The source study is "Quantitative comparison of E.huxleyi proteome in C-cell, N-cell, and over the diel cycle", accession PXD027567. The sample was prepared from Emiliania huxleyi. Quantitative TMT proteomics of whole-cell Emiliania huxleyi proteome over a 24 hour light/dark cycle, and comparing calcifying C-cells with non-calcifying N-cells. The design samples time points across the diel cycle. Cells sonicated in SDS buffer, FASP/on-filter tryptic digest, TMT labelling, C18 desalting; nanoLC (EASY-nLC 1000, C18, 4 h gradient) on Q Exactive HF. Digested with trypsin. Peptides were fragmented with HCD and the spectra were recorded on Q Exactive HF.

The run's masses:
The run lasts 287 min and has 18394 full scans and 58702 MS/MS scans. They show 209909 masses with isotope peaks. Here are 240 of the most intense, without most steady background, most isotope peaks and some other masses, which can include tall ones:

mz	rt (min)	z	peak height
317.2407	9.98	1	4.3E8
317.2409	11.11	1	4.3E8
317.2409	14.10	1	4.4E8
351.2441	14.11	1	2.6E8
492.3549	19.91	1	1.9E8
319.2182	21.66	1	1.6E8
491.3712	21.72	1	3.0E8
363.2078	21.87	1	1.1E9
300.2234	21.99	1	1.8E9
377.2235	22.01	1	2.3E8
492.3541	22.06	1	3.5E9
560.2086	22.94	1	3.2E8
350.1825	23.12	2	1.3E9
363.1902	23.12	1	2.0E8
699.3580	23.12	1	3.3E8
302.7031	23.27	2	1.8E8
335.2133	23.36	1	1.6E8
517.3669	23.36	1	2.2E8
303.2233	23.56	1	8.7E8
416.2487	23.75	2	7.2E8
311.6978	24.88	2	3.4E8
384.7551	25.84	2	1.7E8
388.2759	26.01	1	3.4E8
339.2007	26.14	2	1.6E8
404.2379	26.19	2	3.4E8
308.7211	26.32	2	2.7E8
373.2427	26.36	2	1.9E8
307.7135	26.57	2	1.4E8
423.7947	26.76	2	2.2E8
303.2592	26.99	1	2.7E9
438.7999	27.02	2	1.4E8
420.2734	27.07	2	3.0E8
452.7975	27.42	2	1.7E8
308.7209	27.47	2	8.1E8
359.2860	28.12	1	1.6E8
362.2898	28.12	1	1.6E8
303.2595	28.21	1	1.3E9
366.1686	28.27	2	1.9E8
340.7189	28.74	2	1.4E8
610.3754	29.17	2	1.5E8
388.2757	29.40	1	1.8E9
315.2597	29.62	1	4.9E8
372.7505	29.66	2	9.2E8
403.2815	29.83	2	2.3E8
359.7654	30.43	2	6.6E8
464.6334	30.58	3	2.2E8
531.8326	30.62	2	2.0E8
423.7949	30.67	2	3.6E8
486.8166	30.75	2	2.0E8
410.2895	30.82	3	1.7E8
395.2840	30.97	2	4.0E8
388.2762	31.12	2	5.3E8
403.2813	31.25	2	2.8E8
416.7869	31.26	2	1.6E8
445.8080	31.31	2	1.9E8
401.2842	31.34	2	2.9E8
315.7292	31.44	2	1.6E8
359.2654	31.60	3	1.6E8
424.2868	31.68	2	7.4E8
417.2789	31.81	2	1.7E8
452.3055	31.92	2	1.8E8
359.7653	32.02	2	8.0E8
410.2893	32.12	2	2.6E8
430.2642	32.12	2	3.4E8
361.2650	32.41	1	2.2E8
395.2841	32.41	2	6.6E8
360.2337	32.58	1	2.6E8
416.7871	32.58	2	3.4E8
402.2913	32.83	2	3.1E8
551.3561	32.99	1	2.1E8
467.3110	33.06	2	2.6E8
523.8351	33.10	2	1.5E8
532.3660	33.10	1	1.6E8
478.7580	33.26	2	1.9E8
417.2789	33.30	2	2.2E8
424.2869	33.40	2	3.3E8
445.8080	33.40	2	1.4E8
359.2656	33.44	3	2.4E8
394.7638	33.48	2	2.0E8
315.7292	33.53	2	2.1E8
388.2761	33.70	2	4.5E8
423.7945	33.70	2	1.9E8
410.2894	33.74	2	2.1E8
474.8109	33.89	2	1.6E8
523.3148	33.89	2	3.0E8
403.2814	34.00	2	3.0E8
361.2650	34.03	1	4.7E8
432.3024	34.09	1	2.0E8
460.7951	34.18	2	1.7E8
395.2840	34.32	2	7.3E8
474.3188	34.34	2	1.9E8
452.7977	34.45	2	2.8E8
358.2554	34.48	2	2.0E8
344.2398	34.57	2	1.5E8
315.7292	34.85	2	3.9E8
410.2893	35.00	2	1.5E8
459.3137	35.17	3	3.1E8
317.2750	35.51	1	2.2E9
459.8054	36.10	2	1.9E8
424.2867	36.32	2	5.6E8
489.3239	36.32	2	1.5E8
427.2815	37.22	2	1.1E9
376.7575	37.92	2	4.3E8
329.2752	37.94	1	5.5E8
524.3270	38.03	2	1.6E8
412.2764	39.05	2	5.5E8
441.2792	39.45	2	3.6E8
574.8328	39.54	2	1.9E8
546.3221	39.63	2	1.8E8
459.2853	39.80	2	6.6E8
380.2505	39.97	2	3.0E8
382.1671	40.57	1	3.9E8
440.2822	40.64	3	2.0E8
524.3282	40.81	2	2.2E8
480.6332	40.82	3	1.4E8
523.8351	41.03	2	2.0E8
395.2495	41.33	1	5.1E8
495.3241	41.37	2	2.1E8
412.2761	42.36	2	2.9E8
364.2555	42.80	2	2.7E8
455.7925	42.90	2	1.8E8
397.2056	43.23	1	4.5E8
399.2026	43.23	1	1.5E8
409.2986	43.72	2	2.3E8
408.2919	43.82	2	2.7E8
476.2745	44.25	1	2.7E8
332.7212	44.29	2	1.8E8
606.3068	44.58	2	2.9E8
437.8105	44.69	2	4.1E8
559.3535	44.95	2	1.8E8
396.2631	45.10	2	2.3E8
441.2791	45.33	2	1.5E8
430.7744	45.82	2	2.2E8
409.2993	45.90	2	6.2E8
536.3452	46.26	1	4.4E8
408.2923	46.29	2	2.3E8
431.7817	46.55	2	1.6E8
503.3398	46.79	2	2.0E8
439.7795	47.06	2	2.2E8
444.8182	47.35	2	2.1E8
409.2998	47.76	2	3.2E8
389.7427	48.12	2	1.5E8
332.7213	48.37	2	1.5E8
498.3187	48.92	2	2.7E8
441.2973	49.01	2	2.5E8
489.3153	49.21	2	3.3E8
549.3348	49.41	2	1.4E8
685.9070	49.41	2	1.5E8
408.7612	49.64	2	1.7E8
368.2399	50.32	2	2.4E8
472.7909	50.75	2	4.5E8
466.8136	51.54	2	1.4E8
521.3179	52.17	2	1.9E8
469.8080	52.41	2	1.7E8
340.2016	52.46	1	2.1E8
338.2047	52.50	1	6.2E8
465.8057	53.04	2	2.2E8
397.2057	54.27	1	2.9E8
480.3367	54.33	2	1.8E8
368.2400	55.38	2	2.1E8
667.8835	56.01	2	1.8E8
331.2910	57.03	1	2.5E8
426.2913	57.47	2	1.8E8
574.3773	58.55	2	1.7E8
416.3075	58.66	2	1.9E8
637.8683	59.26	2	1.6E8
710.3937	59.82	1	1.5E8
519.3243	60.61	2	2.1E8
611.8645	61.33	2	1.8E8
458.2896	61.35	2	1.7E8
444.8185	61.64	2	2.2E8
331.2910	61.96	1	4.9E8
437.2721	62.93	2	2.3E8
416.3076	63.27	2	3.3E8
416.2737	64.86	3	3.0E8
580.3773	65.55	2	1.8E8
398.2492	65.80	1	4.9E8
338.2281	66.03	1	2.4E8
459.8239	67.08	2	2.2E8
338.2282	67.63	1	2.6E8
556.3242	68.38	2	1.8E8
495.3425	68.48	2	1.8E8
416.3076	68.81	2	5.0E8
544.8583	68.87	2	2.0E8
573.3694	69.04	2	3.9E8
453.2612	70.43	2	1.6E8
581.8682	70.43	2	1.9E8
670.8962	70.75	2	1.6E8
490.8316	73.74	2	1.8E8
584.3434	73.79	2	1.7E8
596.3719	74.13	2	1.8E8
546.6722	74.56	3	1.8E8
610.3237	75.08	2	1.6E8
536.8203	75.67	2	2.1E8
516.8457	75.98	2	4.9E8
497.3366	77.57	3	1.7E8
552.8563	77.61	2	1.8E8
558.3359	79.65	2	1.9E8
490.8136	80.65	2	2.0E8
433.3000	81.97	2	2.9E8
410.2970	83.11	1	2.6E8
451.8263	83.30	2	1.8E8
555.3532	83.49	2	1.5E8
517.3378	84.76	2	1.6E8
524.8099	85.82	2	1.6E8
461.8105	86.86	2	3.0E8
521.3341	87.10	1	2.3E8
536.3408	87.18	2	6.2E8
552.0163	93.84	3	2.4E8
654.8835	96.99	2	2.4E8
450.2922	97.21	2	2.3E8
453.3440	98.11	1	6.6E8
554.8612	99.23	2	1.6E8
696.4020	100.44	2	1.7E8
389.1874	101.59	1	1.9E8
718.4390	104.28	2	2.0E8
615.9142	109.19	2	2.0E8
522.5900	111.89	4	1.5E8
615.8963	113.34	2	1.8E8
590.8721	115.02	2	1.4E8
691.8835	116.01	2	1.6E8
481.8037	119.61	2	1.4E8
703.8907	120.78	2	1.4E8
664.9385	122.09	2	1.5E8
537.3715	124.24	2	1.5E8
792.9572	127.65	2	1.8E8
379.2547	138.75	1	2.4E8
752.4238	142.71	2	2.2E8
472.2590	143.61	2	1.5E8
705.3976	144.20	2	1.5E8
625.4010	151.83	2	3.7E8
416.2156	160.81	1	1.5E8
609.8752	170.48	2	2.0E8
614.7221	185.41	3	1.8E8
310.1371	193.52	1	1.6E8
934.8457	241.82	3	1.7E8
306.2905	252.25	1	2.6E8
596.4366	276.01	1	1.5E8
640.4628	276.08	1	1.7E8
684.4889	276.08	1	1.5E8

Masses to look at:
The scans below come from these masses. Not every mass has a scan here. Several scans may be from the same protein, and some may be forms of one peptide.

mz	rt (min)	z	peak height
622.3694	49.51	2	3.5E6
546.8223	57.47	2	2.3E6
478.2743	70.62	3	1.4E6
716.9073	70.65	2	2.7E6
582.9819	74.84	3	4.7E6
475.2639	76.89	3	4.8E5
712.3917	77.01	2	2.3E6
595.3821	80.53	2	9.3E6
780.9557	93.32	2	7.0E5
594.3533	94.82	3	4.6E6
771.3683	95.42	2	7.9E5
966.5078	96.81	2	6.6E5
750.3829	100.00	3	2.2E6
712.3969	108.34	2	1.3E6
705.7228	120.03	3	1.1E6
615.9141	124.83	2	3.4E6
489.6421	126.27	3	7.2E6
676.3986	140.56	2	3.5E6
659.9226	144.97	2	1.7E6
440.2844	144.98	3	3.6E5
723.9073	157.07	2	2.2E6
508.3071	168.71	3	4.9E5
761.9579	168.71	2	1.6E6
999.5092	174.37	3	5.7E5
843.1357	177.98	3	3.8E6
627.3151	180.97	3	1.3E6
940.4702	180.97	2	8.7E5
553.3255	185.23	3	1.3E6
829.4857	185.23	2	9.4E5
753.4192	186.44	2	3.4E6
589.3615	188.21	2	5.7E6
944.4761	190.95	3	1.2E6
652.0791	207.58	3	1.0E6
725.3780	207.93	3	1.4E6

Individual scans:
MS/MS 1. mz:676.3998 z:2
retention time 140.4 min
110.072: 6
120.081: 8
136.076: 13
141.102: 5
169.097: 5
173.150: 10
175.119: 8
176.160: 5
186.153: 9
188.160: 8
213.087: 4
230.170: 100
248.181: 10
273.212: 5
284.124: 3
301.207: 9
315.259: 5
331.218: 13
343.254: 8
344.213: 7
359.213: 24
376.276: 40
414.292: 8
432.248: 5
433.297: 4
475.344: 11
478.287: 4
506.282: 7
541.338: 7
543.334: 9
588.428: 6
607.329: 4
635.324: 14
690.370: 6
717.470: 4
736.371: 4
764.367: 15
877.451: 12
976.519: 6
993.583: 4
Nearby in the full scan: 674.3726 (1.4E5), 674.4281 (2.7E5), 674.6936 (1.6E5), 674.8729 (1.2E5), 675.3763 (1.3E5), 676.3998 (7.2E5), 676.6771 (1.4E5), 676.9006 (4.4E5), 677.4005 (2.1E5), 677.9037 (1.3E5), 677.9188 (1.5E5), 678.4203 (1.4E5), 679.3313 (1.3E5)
Marked peaks: 376.276: y1 | 475.344: y2 | 588.428: y3 | 717.470: y4 | 993.583: y6 | 359.213: b1 | 506.282: b2 | 635.324: b3 | 764.367: b4 | 877.451: b5 | 976.519: b6 | 331.218: a1 | 478.287: a2 | 607.329: a3 | 736.371: a4 | 120.081: imm. F | 230.170: tag ion
Matches:
1. [TMT6plex]-EFEELVK[TMT6plex] (prob. 99%)

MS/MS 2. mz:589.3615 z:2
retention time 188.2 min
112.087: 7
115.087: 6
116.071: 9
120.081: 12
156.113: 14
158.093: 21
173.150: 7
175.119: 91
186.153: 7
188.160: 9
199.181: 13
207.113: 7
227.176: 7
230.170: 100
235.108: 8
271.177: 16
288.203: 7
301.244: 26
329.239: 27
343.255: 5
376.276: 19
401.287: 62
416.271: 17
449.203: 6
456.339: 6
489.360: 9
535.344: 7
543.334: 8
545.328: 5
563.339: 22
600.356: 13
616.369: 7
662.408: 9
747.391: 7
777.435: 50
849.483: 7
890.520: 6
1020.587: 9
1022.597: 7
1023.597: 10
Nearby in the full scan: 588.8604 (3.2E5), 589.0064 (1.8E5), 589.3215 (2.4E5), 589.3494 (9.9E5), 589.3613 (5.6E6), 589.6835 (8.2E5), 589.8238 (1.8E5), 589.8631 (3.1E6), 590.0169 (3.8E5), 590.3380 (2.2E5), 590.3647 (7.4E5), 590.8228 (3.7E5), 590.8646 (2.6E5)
Marked peaks: 175.119: y1 | 288.203: y2 | 401.287: y3 | 849.483: y7 | 329.239: b1 | 416.271: b2 | 563.339: b3 | 662.408: b4 | 777.435: b5 | 890.520: b6 | 158.093: y1-NH3 | 271.177: y2-NH3 | 545.328: b3-H2O | 301.244: a1 | 535.344: a3 | 199.181: internal IL-CO | 207.113: internal SF-CO | 227.176: internal IL | 235.108: internal SF | 449.203: internal SFVD | 112.087: imm. R-NH3 | 120.081: imm. F | 230.170: tag ion
Matches:
1. [TMT6plex]-VSFVDILR (prob. 99%)

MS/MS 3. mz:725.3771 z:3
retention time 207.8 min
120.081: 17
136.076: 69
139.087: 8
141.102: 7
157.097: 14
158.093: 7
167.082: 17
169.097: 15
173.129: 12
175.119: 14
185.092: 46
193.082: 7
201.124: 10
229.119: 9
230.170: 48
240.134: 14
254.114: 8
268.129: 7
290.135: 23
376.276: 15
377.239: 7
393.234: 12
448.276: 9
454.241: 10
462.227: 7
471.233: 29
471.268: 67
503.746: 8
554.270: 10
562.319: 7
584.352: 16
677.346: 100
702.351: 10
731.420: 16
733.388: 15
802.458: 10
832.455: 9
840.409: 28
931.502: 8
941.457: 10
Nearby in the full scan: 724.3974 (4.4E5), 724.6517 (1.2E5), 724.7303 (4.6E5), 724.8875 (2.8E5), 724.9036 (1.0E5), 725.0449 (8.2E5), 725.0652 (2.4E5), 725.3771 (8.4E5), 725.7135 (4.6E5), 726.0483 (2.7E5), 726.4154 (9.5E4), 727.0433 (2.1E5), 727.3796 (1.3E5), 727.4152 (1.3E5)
Marked peaks: 175.119: y1 | 471.268: y5 | 584.352: y6 | 731.420: y7 | 802.458: y8 | 931.502: y9 | 377.239: b1 | 448.276: b2 | 562.319: b4 | 677.346: b5 | 840.409: b6 | 941.457: b7 | 158.093: y1-NH3 | 454.241: y5-NH3 | 141.102: internal PA-CO | 169.097: internal PA | 173.129: internal TV-CO | 201.124: internal TV | 229.119: internal VE | 240.134: internal PAA | 120.081: imm. F | 136.076: imm. Y | 230.170: tag ion
Matches:
1. [TMT6plex]-FAGGDYTTTVEAFIPAAGR picked at isotope +1 (prob. 99%)

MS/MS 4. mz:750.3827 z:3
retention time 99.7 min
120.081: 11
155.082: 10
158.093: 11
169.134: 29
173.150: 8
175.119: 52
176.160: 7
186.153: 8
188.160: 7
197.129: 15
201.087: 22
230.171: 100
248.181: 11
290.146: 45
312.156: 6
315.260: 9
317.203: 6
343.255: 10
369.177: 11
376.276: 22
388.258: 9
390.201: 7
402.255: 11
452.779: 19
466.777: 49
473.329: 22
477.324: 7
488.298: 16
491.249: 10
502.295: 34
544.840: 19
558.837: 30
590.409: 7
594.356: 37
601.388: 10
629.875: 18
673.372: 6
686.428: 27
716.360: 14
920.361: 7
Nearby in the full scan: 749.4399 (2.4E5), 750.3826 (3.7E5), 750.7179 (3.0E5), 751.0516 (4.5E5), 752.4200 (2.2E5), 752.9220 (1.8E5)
Marked peaks: 175.119: y1 | 290.146: y2 | 920.361: y8 | 317.203: b1 | 402.255: b3^2 | 466.777: b4^2 | 502.295: b5^2 | 558.837: b6^2 | 594.356: b7^2 | 629.875: b8^2 | 158.093: y1-NH3 | 230.171: tag ion
Matches:
1. [TMT6plex]-SK[TMT6plex]EEALAAAGEEAEDDR (prob. 99%)

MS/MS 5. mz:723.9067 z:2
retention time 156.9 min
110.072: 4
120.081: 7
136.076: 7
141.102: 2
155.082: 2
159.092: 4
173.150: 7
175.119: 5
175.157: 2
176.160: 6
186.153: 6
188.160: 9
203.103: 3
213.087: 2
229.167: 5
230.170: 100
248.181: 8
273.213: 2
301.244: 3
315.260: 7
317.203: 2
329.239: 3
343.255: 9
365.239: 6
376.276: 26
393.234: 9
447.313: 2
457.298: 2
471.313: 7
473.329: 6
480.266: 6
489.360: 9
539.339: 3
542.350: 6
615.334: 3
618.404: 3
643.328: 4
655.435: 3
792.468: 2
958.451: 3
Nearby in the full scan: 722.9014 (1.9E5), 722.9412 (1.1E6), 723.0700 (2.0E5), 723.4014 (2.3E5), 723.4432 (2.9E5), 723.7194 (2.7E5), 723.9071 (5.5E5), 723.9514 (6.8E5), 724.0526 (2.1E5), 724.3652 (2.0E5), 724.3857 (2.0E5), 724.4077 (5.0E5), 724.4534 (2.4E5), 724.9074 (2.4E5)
Marked peaks: 376.276: y1 | 489.360: y2 | 618.404: y3 | 393.234: b1 | 480.266: b2 | 643.328: b3 | 958.451: b5 | 365.239: a1 | 615.334: a3 | 136.076: imm. Y | 159.092: imm. W | 230.170: tag ion
Matches:
1. [TMT6plex]-YSYWELK[TMT6plex] (prob. 99%)

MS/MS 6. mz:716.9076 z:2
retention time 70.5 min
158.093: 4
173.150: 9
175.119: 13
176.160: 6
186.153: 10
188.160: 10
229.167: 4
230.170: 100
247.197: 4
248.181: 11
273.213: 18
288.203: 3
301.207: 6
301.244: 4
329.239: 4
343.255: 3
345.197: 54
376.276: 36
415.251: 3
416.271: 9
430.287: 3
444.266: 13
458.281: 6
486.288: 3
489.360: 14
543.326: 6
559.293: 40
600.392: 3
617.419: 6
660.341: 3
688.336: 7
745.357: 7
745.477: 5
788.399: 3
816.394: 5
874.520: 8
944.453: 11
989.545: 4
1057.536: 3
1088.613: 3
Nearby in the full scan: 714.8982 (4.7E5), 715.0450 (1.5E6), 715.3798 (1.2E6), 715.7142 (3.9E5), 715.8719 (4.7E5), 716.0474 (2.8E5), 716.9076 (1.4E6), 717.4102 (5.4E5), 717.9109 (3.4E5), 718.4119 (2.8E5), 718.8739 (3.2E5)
Marked peaks: 376.276: y1 | 489.360: y2 | 617.419: y3 | 745.477: y5 | 874.520: y6 | 989.545: y7 | 1088.613: y8 | 345.197: b1 | 444.266: b2 | 559.293: b3 | 688.336: b4 | 745.357: b5 | 816.394: b6 | 944.453: b7 | 1057.536: b8 | 600.392: y3-NH3 | 416.271: a2 | 660.341: a4 | 788.399: a6 | 230.170: tag ion
Matches:
1. [TMT6plex]-DVDEGAQLK[TMT6plex] (prob. 99%)

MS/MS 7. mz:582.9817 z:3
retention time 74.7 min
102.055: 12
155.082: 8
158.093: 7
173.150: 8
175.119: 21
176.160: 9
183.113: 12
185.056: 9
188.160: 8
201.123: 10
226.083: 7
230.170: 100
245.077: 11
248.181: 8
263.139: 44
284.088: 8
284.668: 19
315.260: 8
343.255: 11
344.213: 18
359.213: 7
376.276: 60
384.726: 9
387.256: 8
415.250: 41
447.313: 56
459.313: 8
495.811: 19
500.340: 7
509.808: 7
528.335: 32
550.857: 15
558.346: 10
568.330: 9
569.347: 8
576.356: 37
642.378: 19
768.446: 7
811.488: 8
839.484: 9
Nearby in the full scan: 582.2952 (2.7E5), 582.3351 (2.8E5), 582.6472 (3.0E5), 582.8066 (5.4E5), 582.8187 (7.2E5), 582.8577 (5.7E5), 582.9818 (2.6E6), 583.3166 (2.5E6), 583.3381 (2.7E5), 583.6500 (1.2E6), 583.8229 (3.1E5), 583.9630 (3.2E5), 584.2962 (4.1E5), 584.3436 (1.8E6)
Marked peaks: none
Matches: no reliable match

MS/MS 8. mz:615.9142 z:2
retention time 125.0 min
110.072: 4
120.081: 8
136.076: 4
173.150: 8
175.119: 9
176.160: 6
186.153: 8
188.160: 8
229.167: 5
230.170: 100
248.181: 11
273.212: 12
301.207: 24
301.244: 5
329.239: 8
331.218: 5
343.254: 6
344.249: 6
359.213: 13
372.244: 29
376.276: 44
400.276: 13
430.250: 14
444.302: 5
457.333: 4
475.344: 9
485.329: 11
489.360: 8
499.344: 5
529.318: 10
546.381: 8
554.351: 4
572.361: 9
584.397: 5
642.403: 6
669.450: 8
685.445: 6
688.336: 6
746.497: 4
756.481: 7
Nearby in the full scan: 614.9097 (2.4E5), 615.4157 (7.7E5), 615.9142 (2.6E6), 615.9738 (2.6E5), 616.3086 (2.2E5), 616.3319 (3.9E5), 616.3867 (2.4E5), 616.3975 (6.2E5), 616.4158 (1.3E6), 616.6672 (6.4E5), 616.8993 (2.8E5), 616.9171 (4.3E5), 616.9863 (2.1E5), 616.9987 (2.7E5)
Marked peaks: 376.276: y1 | 475.344: y2 | 546.381: y3 | 746.497: y5 | 301.207: b1 | 372.244: b2 | 485.329: b3 | 572.361: b4 | 685.445: b5 | 756.481: b6 | 554.351: b4-H2O | 273.212: a1 | 344.249: a2 | 457.333: a3 | 230.170: tag ion
Matches:
1. [TMT6plex]-AAISLAVK[TMT6plex] (prob. 99%)

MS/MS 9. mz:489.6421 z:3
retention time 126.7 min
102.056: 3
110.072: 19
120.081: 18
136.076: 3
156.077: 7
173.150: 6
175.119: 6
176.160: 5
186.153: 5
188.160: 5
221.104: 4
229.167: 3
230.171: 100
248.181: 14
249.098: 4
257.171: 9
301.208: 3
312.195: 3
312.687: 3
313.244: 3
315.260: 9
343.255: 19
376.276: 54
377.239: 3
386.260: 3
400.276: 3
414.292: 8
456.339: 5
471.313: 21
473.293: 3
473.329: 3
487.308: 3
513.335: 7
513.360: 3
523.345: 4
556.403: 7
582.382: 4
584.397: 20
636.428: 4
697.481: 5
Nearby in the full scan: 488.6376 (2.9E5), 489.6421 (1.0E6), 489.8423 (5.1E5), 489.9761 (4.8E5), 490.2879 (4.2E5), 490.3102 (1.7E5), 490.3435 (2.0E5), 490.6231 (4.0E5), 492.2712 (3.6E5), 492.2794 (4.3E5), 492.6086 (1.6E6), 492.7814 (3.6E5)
Marked peaks: 376.276: y1 | 513.335: y2 | 257.171: y2^2 | 343.255: b1 | 414.292: b2 | 471.313: b3 | 584.397: b4 | 697.481: b5 | 312.687: y3-NH3^2 | 315.260: a1 | 556.403: a4 | 102.056: imm. E | 110.072: imm. H | 230.171: tag ion
Matches:
1. [TMT6plex]-LAGLLEQHK[TMT6plex] (prob. 45%)
2. [TMT6plex]-LAGLIEQHK[TMT6plex] (prob. 45%)
I/L variants: identical fragment masses.

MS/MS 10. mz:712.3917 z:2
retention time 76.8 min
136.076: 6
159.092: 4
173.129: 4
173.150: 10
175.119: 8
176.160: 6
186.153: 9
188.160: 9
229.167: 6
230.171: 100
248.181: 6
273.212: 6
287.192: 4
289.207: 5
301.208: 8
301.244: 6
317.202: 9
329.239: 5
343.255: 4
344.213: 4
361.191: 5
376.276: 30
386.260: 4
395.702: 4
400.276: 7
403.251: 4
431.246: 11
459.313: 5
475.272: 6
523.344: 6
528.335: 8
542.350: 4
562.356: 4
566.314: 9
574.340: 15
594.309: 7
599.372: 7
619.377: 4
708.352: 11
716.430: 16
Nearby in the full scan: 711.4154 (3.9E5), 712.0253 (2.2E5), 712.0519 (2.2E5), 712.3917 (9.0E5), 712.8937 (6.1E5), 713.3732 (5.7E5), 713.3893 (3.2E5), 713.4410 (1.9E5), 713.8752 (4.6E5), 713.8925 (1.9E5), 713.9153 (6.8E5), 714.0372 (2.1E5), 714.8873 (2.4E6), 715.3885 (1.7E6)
Marked peaks: 376.276: y1 | 562.356: y2 | 619.377: y3 | 716.430: y4 | 317.202: b1 | 431.246: b2 | 594.309: b3 | 708.352: b4 | 289.207: a1 | 403.251: a2 | 566.314: a3 | 136.076: imm. Y | 159.092: imm. W | 230.171: tag ion
Matches:
1. [TMT6plex]-SNYNPGWK[TMT6plex] (prob. 99%)

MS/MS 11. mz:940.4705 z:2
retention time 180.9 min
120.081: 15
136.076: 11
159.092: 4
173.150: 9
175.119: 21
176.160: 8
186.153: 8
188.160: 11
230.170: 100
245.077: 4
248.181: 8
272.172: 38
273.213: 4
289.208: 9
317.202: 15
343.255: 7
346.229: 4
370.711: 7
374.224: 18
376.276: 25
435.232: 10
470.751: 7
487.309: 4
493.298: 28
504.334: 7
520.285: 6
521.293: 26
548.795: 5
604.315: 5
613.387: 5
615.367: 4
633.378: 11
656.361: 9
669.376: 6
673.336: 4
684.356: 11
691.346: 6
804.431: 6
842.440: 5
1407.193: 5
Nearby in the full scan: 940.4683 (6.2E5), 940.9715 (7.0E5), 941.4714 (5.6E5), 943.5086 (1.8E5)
Marked peaks: 376.276: y1 | 504.334: y2 | 633.378: y3 | 317.202: b1 | 374.224: b2 | 521.293: b3 | 684.356: b4 | 487.309: y2-NH3 | 615.367: y3-H2O | 289.208: a1 | 346.229: a2 | 493.298: a3 | 656.361: a4 | 120.081: imm. F | 136.076: imm. Y | 159.092: imm. W | 230.170: tag ion
Matches:
1. [TMT6plex]-SGFYWFDDEQK[TMT6plex] (prob. 99%)

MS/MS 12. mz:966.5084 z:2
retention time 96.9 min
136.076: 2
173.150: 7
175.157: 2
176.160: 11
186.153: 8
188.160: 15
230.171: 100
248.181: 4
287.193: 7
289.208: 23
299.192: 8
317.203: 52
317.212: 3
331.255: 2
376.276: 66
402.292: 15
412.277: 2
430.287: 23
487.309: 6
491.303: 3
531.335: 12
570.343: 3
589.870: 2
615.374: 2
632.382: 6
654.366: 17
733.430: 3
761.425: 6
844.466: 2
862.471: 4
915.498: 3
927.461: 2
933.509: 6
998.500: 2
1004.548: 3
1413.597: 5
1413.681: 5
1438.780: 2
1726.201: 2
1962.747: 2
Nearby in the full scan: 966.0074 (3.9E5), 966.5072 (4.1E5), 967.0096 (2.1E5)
Marked peaks: 376.276: y1 | 491.303: y2 | 654.366: y3 | 927.461: y6 | 998.500: y7 | 317.203: b1 | 430.287: b2 | 531.335: b3 | 632.382: b4 | 761.425: b5 | 862.471: b6 | 933.509: b7 | 1004.548: b8 | 412.277: b2-H2O | 844.466: b6-H2O | 915.498: b7-H2O | 289.208: a1 | 402.292: a2 | 733.430: a5 | 136.076: imm. Y | 230.171: tag ion
Matches:
1. [TMT6plex]-SITTETAAASDYDK[TMT6plex] picked at isotope +1 (prob. 99%)

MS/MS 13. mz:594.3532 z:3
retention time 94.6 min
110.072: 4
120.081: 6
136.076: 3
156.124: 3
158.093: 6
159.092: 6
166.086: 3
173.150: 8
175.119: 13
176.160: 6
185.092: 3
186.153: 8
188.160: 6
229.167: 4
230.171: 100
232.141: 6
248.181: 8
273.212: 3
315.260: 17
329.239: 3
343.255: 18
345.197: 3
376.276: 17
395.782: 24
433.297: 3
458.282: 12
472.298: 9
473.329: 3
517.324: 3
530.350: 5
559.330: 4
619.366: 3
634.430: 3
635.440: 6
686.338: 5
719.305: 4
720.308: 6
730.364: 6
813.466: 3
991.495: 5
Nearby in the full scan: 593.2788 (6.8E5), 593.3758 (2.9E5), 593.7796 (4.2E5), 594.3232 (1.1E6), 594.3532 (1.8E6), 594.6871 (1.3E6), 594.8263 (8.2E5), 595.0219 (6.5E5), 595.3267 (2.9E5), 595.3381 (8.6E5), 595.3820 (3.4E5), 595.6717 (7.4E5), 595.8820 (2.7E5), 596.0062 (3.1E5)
Marked peaks: 376.276: y1 | 395.782: y3^2 | 517.324: y6^2 | 343.255: b1 | 472.298: b2 | 619.366: b3 | 991.495: b7 | 315.260: a1 | 120.081: imm. F | 230.171: tag ion
Matches:
1. [TMT6plex]-IEFEGADGK[TMT6plex]K[TMT6plex] (prob. 98%)

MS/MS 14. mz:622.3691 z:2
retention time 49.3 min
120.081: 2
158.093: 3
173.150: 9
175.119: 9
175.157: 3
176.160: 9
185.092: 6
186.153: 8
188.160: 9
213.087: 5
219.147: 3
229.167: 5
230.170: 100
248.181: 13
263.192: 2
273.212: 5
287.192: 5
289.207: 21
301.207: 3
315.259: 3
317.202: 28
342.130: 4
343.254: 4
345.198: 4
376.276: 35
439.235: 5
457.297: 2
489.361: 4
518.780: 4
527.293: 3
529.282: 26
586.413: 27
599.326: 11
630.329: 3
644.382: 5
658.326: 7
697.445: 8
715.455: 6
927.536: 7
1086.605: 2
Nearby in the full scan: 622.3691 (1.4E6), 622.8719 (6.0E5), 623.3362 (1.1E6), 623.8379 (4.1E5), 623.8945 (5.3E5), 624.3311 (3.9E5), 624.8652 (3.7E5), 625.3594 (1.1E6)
Marked peaks: 376.276: y1 | 489.361: y2 | 586.413: y3 | 715.455: y4 | 927.536: y6 | 317.202: b1 | 529.282: b3 | 658.326: b4 | 697.445: y4-H2O | 289.207: a1 | 630.329: a4 | 185.092: internal PD-CO | 213.087: internal PD | 342.130: internal PDE | 230.170: tag ion
Matches:
1. [TMT6plex]-SPDEPIK[TMT6plex] (prob. 99%)

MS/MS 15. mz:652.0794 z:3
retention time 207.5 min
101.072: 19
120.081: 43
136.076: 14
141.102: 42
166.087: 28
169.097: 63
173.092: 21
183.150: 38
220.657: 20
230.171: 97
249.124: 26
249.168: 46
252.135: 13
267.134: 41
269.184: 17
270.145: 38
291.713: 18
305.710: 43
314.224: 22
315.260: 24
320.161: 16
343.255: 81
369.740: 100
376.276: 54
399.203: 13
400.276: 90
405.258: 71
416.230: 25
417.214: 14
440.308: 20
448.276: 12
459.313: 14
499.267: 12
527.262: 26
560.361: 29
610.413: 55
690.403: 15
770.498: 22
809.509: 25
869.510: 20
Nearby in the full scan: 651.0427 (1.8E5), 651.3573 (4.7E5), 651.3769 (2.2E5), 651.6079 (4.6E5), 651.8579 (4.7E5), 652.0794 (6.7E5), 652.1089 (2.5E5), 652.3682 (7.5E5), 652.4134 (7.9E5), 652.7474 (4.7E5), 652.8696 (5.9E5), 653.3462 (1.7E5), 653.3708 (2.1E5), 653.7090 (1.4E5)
Marked peaks: 376.276: y1 | 400.276: b2 | 610.413: b4 | 809.509: b6 | 459.313: y2-CH4SO | 560.361: y3-CH4SO | 770.498: y5-CH4SO | 101.072: imm. Q | 230.171: tag ion
Matches:
1. [TMT6plex]-VAPLQAVIVPITM[Oxidation]K[TMT6plex] (prob. 90%)

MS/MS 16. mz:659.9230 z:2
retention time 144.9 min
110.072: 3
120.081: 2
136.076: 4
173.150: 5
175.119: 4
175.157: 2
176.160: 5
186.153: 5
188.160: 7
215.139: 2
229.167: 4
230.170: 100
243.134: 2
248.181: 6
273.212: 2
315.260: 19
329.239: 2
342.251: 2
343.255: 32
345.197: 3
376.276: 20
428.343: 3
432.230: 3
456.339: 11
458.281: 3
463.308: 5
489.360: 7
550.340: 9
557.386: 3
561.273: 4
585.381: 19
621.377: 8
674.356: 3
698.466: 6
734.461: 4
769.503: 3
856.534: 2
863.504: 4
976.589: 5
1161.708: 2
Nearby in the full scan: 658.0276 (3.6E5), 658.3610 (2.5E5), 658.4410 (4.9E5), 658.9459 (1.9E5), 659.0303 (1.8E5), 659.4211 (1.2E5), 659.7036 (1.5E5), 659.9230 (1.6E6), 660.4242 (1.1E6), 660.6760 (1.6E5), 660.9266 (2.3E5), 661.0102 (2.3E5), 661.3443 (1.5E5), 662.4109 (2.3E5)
Marked peaks: 376.276: y1 | 463.308: y2 | 550.340: y3 | 621.377: y4 | 734.461: y5 | 863.504: y6 | 976.589: y7 | 343.255: b1 | 456.339: b2 | 585.381: b3 | 698.466: b4 | 769.503: b5 | 856.534: b6 | 315.260: a1 | 428.343: a2 | 557.386: a3 | 215.139: internal IE-CO | 243.134: internal IE | 230.170: tag ion
Matches:
1. [TMT6plex]-LIELASSK[TMT6plex] (prob. 99%)

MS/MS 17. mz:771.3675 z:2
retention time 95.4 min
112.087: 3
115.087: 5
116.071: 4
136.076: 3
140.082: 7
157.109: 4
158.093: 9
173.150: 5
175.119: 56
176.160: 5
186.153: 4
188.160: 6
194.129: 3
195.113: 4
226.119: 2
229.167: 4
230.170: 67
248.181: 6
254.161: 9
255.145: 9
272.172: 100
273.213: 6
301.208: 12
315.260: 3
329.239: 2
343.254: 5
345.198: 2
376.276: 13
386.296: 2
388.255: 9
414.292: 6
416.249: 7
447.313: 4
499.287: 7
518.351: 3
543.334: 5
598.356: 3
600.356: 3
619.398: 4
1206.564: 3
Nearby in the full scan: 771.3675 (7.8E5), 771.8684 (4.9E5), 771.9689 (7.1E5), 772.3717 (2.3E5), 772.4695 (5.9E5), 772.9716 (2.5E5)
Marked peaks: none
Matches: unassigned

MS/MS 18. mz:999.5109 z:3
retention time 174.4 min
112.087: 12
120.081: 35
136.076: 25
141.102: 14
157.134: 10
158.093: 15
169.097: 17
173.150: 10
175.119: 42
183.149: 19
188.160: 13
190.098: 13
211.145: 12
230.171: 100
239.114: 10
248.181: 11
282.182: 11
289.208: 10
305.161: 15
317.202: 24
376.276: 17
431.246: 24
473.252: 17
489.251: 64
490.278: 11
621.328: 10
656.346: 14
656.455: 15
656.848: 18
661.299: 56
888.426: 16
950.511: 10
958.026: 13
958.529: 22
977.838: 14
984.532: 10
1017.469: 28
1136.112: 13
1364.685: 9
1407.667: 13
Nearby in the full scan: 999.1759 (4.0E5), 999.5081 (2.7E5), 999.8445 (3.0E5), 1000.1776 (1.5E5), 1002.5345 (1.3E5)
Marked peaks: 175.119: y1 | 490.278: y4 | 317.202: b1 | 489.251: b3 | 661.299: b5 | 888.426: b7 | 1017.469: b8 | 158.093: y1-NH3 | 305.161: y2-NH3 | 473.252: y4-NH3 | 950.511: y8-CH4SO | 1364.685: y12-CH4SO | 289.208: a1 | 977.838: prec-CH4SO^3 | 141.102: internal PA-CO | 169.097: internal PA | 183.149: internal PI-CO | 211.145: internal PI | 282.182: internal PIA | 112.087: imm. R-NH3 | 120.081: imm. F | 136.076: imm. Y | 230.171: tag ion
Matches:
1. [TMT6plex]-SGDGDLNEPIAIRPTSETIM[Oxidation]YPAFR picked at isotope +1 (prob. 85%)

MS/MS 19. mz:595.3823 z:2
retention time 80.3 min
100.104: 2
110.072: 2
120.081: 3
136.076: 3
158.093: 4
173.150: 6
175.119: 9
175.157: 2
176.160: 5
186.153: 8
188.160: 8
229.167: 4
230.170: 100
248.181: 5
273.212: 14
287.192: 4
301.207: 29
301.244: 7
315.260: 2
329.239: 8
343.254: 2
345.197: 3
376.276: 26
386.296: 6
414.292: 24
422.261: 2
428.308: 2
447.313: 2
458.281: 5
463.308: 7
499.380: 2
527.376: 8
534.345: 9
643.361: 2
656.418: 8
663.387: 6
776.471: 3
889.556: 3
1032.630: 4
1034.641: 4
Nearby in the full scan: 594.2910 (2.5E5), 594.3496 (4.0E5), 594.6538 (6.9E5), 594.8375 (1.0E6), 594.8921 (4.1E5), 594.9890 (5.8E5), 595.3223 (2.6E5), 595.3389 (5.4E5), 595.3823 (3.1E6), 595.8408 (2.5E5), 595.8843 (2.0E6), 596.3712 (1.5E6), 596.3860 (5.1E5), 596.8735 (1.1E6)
Marked peaks: 376.276: y1 | 463.308: y2 | 534.345: y3 | 663.387: y4 | 776.471: y5 | 889.556: y6 | 301.207: b1 | 414.292: b2 | 527.376: b3 | 656.418: b4 | 273.212: a1 | 386.296: a2 | 499.380: a3 | 230.170: tag ion
Matches:
1. [TMT6plex]-ALIEASK[TMT6plex] (prob. 99%)

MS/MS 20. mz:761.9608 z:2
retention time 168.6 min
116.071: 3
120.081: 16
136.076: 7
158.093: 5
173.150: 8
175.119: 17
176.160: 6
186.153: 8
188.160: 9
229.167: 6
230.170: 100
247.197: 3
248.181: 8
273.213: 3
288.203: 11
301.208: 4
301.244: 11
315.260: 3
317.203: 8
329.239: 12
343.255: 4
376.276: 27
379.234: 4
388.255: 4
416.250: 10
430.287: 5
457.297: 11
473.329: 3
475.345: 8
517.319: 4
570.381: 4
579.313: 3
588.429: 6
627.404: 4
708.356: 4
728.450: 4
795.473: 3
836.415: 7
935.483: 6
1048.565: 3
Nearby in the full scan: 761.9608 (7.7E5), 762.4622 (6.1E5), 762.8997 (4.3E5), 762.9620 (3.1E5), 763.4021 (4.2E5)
Marked peaks: 376.276: y1 | 475.345: y2 | 588.429: y3 | 416.250: b1 | 579.313: b2 | 708.356: b3 | 836.415: b4 | 935.483: b5 | 1048.565: b6 | 388.255: a1 | 136.076: imm. Y | 230.170: tag ion
Matches:
1. [TMT6plex]-WYEQVIVK[TMT6plex] (prob. 95%)

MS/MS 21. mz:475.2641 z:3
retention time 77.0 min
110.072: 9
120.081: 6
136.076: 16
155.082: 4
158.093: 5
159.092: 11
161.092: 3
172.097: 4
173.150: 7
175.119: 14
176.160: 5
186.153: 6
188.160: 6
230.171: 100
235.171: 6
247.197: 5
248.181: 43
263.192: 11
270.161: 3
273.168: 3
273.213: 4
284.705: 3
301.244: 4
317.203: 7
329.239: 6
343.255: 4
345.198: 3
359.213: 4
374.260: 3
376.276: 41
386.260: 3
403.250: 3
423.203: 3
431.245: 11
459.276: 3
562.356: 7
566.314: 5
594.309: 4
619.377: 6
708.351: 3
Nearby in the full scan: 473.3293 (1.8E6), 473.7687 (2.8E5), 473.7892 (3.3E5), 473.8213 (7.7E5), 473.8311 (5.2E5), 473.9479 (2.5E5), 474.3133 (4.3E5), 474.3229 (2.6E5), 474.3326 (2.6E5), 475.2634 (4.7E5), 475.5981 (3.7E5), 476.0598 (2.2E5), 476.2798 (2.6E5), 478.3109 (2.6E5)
The same neutral mass as scan 10, at another charge and at about the same time. Shared peaks include that scan's b1, b2, b3, b4, y1, y2 and y3.
Marked peaks: 376.276: y1 | 562.356: y2 | 619.377: y3 | 317.203: b1 | 431.245: b2 | 594.309: b3 | 708.351: b4 | 273.168: y2-NH3^2 | 403.250: a2 | 566.314: a3 | 136.076: imm. Y | 159.092: imm. W | 230.171: tag ion
Matches:
1. [TMT6plex]-SNYNPGWK[TMT6plex] (prob. 99%)

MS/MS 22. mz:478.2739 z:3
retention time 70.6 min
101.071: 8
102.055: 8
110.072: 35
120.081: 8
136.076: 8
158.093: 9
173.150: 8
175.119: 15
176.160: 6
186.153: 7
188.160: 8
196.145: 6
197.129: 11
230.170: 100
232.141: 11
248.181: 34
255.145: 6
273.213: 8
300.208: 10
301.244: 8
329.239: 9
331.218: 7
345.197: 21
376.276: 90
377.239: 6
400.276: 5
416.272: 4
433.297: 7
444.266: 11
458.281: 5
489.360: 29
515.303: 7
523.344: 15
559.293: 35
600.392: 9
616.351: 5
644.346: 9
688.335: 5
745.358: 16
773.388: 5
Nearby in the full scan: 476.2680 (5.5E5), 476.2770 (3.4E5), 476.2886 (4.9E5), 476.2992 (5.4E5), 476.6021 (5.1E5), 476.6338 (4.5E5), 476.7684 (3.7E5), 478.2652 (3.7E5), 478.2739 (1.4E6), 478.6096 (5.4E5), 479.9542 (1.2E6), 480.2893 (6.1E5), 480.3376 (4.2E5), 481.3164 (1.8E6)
The same neutral mass as scan 6, at another charge and at about the same time. Recurring here: that scan's b1, b2, b3, b4, b5, y1 and y2.
Marked peaks: 376.276: y1 | 489.360: y2 | 345.197: b1 | 444.266: b2 | 559.293: b3 | 688.335: b4 | 745.358: b5 | 600.392: y3-NH3 | 416.272: a2 | 101.071: imm. Q | 102.055: imm. E | 230.170: tag ion
Matches:
1. [TMT6plex]-DVDEGAQLK[TMT6plex] (prob. 99%)

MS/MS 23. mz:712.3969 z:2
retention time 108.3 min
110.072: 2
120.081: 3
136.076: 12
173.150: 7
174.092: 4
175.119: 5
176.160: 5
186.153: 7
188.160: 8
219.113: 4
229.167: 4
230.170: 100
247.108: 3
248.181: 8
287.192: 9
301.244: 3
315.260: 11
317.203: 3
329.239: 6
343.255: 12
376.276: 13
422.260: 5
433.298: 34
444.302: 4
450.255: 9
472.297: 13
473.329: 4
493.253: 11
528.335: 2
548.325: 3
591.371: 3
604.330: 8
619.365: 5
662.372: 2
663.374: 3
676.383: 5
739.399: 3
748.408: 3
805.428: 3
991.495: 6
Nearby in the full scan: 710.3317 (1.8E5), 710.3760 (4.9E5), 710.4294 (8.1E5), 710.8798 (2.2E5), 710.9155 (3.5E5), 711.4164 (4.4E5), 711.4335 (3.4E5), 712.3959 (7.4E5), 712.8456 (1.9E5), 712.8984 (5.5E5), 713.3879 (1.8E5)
Against scan 13, the neutral mass is about 357.26 Da lighter. The peaks in common include that scan's b1, b2, b3, b7 and y1.
Marked peaks: 376.276: y1 | 433.298: y2 | 548.325: y3 | 676.383: y5 | 343.255: b1 | 472.297: b2 | 619.365: b3 | 748.408: b4 | 805.428: b5 | 991.495: b7 | 315.260: a1 | 444.302: a2 | 591.371: a3 | 120.081: imm. F | 230.170: tag ion
Matches:
1. [TMT6plex]-IEFEGADGK[TMT6plex] (prob. 99%)

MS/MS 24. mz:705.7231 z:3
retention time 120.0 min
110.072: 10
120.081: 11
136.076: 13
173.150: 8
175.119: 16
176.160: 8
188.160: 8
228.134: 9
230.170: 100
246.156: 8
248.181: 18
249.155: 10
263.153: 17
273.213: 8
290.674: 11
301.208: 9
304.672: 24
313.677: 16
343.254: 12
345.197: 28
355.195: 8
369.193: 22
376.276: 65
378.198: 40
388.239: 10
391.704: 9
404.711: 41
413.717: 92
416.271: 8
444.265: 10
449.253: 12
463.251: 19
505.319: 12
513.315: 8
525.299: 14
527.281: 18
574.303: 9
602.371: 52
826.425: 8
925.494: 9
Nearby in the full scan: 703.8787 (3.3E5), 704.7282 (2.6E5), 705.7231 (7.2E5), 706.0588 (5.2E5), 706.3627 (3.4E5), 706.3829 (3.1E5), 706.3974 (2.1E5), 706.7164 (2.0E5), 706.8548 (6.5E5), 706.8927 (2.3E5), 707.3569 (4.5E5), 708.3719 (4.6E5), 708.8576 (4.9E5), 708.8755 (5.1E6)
Marked peaks: 376.276: y1 | 505.319: y2 | 602.371: y3 | 388.239: b2 | 525.299: b3 | 263.153: b3^2 | 313.677: b4^2 | 378.198: b5^2 | 826.425: b6 | 413.717: b6^2 | 925.494: b7 | 463.251: b7^2 | 527.281: b8^2 | 304.672: b4-H2O^2 | 369.193: b5-H2O^2 | 404.711: b6-H2O^2 | 228.134: internal VQ | 110.072: imm. H | 120.081: imm. F | 230.170: tag ion
Matches:
1. [TMT6plex]-TGHTEAVQVVFDPEK[TMT6plex] (prob. 99%)

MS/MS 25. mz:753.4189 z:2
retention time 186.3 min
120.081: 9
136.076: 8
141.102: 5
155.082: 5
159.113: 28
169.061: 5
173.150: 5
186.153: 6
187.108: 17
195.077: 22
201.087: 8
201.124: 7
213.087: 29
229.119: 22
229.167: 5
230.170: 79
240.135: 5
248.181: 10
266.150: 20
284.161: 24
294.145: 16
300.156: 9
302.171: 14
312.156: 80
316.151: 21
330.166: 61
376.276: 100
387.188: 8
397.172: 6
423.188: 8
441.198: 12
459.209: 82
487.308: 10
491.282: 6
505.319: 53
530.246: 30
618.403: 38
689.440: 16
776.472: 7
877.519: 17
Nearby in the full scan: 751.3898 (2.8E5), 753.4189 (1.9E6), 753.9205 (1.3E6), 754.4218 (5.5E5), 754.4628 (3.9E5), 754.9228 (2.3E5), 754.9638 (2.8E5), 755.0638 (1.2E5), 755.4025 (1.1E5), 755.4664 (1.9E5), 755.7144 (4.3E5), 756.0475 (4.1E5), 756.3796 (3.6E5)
Marked peaks: 376.276: y1 | 505.319: y2 | 618.403: y3 | 689.440: y4 | 776.472: y5 | 877.519: y6 | 330.166: b3 | 459.209: b4 | 530.246: b5 | 487.308: y2-H2O | 213.087: b2-H2O | 312.156: b3-H2O | 441.198: b4-H2O | 302.171: a3 | 159.113: internal SV-CO | 187.108: internal SV | 201.087: internal EA | 201.124: internal VT | 229.119: internal VE | 300.156: internal VEA | 316.151: internal SVE | 387.188: internal SVEA | 230.170: tag ion
Matches:
1. [Acetyl]-TSVEAVTSALEK[TMT6plex] (prob. 99%)

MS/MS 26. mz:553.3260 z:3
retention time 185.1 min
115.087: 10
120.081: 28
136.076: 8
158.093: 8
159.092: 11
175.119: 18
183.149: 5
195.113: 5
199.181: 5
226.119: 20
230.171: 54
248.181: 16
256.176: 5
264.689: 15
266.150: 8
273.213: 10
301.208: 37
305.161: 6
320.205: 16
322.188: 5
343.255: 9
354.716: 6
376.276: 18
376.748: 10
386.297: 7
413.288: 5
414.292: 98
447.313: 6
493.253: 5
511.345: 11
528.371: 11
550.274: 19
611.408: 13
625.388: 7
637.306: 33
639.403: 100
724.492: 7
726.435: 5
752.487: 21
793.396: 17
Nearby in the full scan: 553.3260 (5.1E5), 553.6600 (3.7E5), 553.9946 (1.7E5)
Marked peaks: 175.119: y1 | 322.188: y2 | 493.253: y4 | 550.274: y5 | 637.306: y6 | 793.396: y8 | 301.208: b1 | 414.292: b2 | 511.345: b3 | 639.403: b4 | 752.487: b5 | 158.093: y1-NH3 | 305.161: y2-NH3 | 273.213: a1 | 386.297: a2 | 611.408: a4 | 724.492: a5 | 226.119: internal PQ | 120.081: imm. F | 230.171: tag ion
Matches:
1. [TMT6plex]-ALPQLLGVSGGNFR (prob. 99%)

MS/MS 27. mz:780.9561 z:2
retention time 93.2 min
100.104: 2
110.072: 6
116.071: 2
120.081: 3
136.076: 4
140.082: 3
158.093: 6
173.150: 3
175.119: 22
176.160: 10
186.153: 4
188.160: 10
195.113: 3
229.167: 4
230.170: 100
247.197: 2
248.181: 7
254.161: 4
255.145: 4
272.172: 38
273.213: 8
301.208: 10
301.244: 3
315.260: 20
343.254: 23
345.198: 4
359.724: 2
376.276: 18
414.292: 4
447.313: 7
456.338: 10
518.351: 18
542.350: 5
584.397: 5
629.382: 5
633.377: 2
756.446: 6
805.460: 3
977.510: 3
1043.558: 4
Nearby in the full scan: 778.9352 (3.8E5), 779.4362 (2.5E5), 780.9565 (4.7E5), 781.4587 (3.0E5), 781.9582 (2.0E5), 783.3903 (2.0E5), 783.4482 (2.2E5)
Marked peaks: 376.276: y1 | 447.313: y2 | 518.351: y3 | 633.377: y4 | 805.460: y6 | 977.510: y8 | 343.254: b1 | 456.338: b2 | 584.397: b3 | 756.446: b5 | 1043.558: b8 | 315.260: a1 | 230.170: tag ion
Matches:
1. [TMT6plex]-ILQGDATDAAK[TMT6plex] (prob. 99%)

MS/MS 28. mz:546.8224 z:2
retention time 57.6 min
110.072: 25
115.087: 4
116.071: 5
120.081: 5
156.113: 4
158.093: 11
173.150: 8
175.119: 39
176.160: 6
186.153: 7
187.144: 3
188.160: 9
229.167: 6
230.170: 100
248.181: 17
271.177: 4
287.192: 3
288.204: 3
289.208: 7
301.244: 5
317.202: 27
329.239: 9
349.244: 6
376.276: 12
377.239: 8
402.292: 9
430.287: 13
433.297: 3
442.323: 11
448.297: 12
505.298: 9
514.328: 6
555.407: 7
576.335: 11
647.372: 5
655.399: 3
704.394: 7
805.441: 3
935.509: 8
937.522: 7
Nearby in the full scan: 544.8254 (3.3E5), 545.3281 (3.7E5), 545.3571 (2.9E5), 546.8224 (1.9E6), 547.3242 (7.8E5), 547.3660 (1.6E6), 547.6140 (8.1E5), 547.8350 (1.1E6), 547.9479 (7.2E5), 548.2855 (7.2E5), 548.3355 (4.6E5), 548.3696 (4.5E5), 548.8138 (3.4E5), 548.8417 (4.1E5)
Marked peaks: 175.119: y1 | 288.204: y2 | 377.239: b1 | 505.298: b2 | 576.335: b3 | 647.372: b4 | 704.394: b5 | 805.441: b6 | 158.093: y1-NH3 | 271.177: y2-NH3 | 349.244: a1 | 120.081: imm. F | 230.170: tag ion
Matches:
1. [TMT6plex]-FQAAGTIR (prob. 99%)

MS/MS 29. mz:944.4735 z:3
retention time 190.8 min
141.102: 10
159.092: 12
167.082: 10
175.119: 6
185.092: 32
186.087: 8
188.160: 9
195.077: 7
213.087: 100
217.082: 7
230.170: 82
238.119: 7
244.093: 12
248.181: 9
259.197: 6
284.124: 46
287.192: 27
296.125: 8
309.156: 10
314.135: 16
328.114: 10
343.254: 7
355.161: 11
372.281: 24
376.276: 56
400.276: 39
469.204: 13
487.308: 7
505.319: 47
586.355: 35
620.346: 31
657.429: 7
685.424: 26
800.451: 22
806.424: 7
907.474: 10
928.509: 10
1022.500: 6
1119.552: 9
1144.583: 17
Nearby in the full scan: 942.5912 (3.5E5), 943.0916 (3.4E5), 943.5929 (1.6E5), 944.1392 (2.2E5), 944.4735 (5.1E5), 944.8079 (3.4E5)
Marked peaks: 376.276: y1 | 505.319: y2 | 620.346: y3 | 806.424: y4 | 907.474: y5 | 1022.500: y6 | 1119.552: y7 | 287.192: b1 | 400.276: b2 | 586.355: b3 | 685.424: b4 | 800.451: b5 | 928.509: b6 | 1144.583: b8 | 487.308: y2-H2O | 259.197: a1 | 372.281: a2 | 657.429: a4 | 185.092: internal DP-CO | 186.087: internal AN | 213.087: internal DP | 217.082: internal TD | 244.093: internal DQ | 284.124: internal PDA | 296.125: internal TDP-H2O | 314.135: internal TDP | 328.114: internal DPD | 355.161: internal PDAA | 469.204: internal PDAAN | 159.092: imm. W | 230.170: tag ion
Matches:
1. [TMT6plex]-GIWVDQTDPDAANVPDTWDEK[TMT6plex] picked at isotope +1 (prob. 99%)

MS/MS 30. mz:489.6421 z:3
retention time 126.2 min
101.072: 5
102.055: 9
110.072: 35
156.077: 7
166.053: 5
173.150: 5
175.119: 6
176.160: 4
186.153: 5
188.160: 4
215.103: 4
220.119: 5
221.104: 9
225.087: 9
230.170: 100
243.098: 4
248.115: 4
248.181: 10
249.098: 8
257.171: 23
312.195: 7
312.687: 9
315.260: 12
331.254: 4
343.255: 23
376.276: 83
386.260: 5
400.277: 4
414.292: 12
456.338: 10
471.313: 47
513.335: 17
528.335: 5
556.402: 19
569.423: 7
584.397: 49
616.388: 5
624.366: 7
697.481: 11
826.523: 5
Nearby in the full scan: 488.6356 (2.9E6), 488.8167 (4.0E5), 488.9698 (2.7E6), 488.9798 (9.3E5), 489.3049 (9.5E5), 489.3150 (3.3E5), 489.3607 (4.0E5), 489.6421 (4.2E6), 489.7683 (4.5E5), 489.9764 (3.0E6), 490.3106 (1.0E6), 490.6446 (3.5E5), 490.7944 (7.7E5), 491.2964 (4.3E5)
Marked peaks: 376.276: y1 | 513.335: y2 | 257.171: y2^2 | 343.255: b1 | 414.292: b2 | 471.313: b3 | 584.397: b4 | 697.481: b5 | 826.523: b6 | 624.366: y3-NH3 | 312.687: y3-NH3^2 | 315.260: a1 | 556.402: a4 | 101.072: imm. Q | 102.055: imm. E | 110.072: imm. H | 230.170: tag ion
Matches:
1. [TMT6plex]-LAGLLEQHK[TMT6plex] (prob. 50%)
2. [TMT6plex]-LAGLIEQHK[TMT6plex] (prob. 50%)
I/L variants: identical fragment masses.

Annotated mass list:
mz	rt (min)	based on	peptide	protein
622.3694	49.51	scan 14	[TMT6plex]-SPDEPIK[TMT6plex]	MSRA2
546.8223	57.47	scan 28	[TMT6plex]-FQAAGTIR	DUF952 domain-containing protein (R1BIZ1)
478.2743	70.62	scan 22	[TMT6plex]-DVDEGAQLK[TMT6plex]	proline--tRNA ligase (A0A7S3TS83)
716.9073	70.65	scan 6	[TMT6plex]-DVDEGAQLK[TMT6plex]	proline--tRNA ligase (A0A7S3TS83)
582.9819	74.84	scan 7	not assigned	-
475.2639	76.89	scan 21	[TMT6plex]-SNYNPGWK[TMT6plex]	proline--tRNA ligase (A0A7S3TS83)
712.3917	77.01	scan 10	[TMT6plex]-SNYNPGWK[TMT6plex]	proline--tRNA ligase (A0A7S3TS83)
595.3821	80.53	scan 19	[TMT6plex]-ALIEASK[TMT6plex]	MSRA2
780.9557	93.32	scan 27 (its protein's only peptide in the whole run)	[TMT6plex]-ILQGDATDAAK[TMT6plex]	PAS domain-containing protein (R1FVX7) (rests on one peptide)
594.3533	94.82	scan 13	[TMT6plex]-IEFEGADGK[TMT6plex]K[TMT6plex]	proline--tRNA ligase (A0A7S3TS83)
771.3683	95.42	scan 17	not assigned	-
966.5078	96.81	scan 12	[TMT6plex]-SITTETAAASDYDK[TMT6plex] picked at isotope +1	MSRA2
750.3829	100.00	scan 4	[TMT6plex]-SK[TMT6plex]EEALAAAGEEAEDDR	proline--tRNA ligase (A0A7S3TS83)
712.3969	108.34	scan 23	[TMT6plex]-IEFEGADGK[TMT6plex]	proline--tRNA ligase (A0A7S3TS83)
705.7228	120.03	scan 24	[TMT6plex]-TGHTEAVQVVFDPEK[TMT6plex]	MSRA2
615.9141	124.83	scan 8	[TMT6plex]-AAISLAVK[TMT6plex]	proline--tRNA ligase (A0A7S3TS83)
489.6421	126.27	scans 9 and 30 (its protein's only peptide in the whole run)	[TMT6plex]-LAGLLEQHK[TMT6plex] (I or L uncertain)	Uncharacterized protein (A0A6U8R3I2) (rests on one peptide)
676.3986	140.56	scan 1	[TMT6plex]-EFEELVK[TMT6plex]	proline--tRNA ligase (A0A7S3TS83)
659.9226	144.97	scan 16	[TMT6plex]-LIELASSK[TMT6plex]	DUF952 domain-containing protein (R1BIZ1)
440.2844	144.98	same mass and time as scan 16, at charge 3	[TMT6plex]-LIELASSK[TMT6plex]	DUF952 domain-containing protein (R1BIZ1)
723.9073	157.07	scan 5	[TMT6plex]-YSYWELK[TMT6plex]	proline--tRNA ligase (A0A7S3TS83)
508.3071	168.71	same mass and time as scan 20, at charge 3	[TMT6plex]-WYEQVIVK[TMT6plex]	proline--tRNA ligase (A0A7S3TS83)
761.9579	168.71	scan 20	[TMT6plex]-WYEQVIVK[TMT6plex]	proline--tRNA ligase (A0A7S3TS83)
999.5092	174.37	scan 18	[TMT6plex]-SGDGDLNEPIAIRPTSETIM[Oxidation]YPAFR picked at isotope +1	proline--tRNA ligase (A0A7S3TS83)
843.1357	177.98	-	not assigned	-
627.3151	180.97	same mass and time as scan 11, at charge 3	[TMT6plex]-SGFYWFDDEQK[TMT6plex]	MSRA2
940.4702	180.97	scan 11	[TMT6plex]-SGFYWFDDEQK[TMT6plex]	MSRA2
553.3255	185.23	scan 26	[TMT6plex]-ALPQLLGVSGGNFR	proline--tRNA ligase (A0A7S3TS83)
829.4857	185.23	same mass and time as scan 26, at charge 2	[TMT6plex]-ALPQLLGVSGGNFR	proline--tRNA ligase (A0A7S3TS83)
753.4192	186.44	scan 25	[Acetyl]-TSVEAVTSALEK[TMT6plex]	proline--tRNA ligase (A0A7S3TS83)
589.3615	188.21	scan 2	[TMT6plex]-VSFVDILR	MSRA2
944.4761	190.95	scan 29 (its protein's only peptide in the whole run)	[TMT6plex]-GIWVDQTDPDAANVPDTWDEK[TMT6plex] picked at isotope +1	Uncharacterized protein (A0A6U8R3I2) (rests on one peptide)
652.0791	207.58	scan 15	[TMT6plex]-VAPLQAVIVPITM[Oxidation]K[TMT6plex]	proline--tRNA ligase (A0A7S3TS83)
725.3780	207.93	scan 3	[TMT6plex]-FAGGDYTTTVEAFIPAAGR picked at isotope +1	proline--tRNA ligase (A0A7S3TS83)

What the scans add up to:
- Scans 1, 3, 4, 5, 6, 8, 10, 13, 15, 18, 20, 21, 22, 23, 25 and 26: 14 peptides of proline--tRNA ligase (EHUX00137_LOCUS43358, A0A7S3TS83). These scans cover residues 2-13, 73-86, 235-242, 315-339, 424-442, 462-471, 505-527, 549-563, 654-660 and 663-687 of its 721 residues.
- Scans 2, 11, 12, 14, 19 and 24: 6 peptides of peptide-methionine (S)-S-oxide reductase (MSRA2, R1E5X3). These scans cover residues 96-118, 142-159, 169-182 and 252-258 of its 262 residues.
- Scans 9, 29 and 30: 2 peptides of Uncharacterized protein (EHUX00137_LOCUS40166, A0A6U8R3I2). These scans cover residues 147-167 and 211-219 of its 262 residues.
- Scans 16 and 28: 2 peptides of DUF952 domain-containing protein (EMIHUDRAFT_452838, R1BIZ1). These scans cover residues 22-29 and 63-70 of its 137 residues.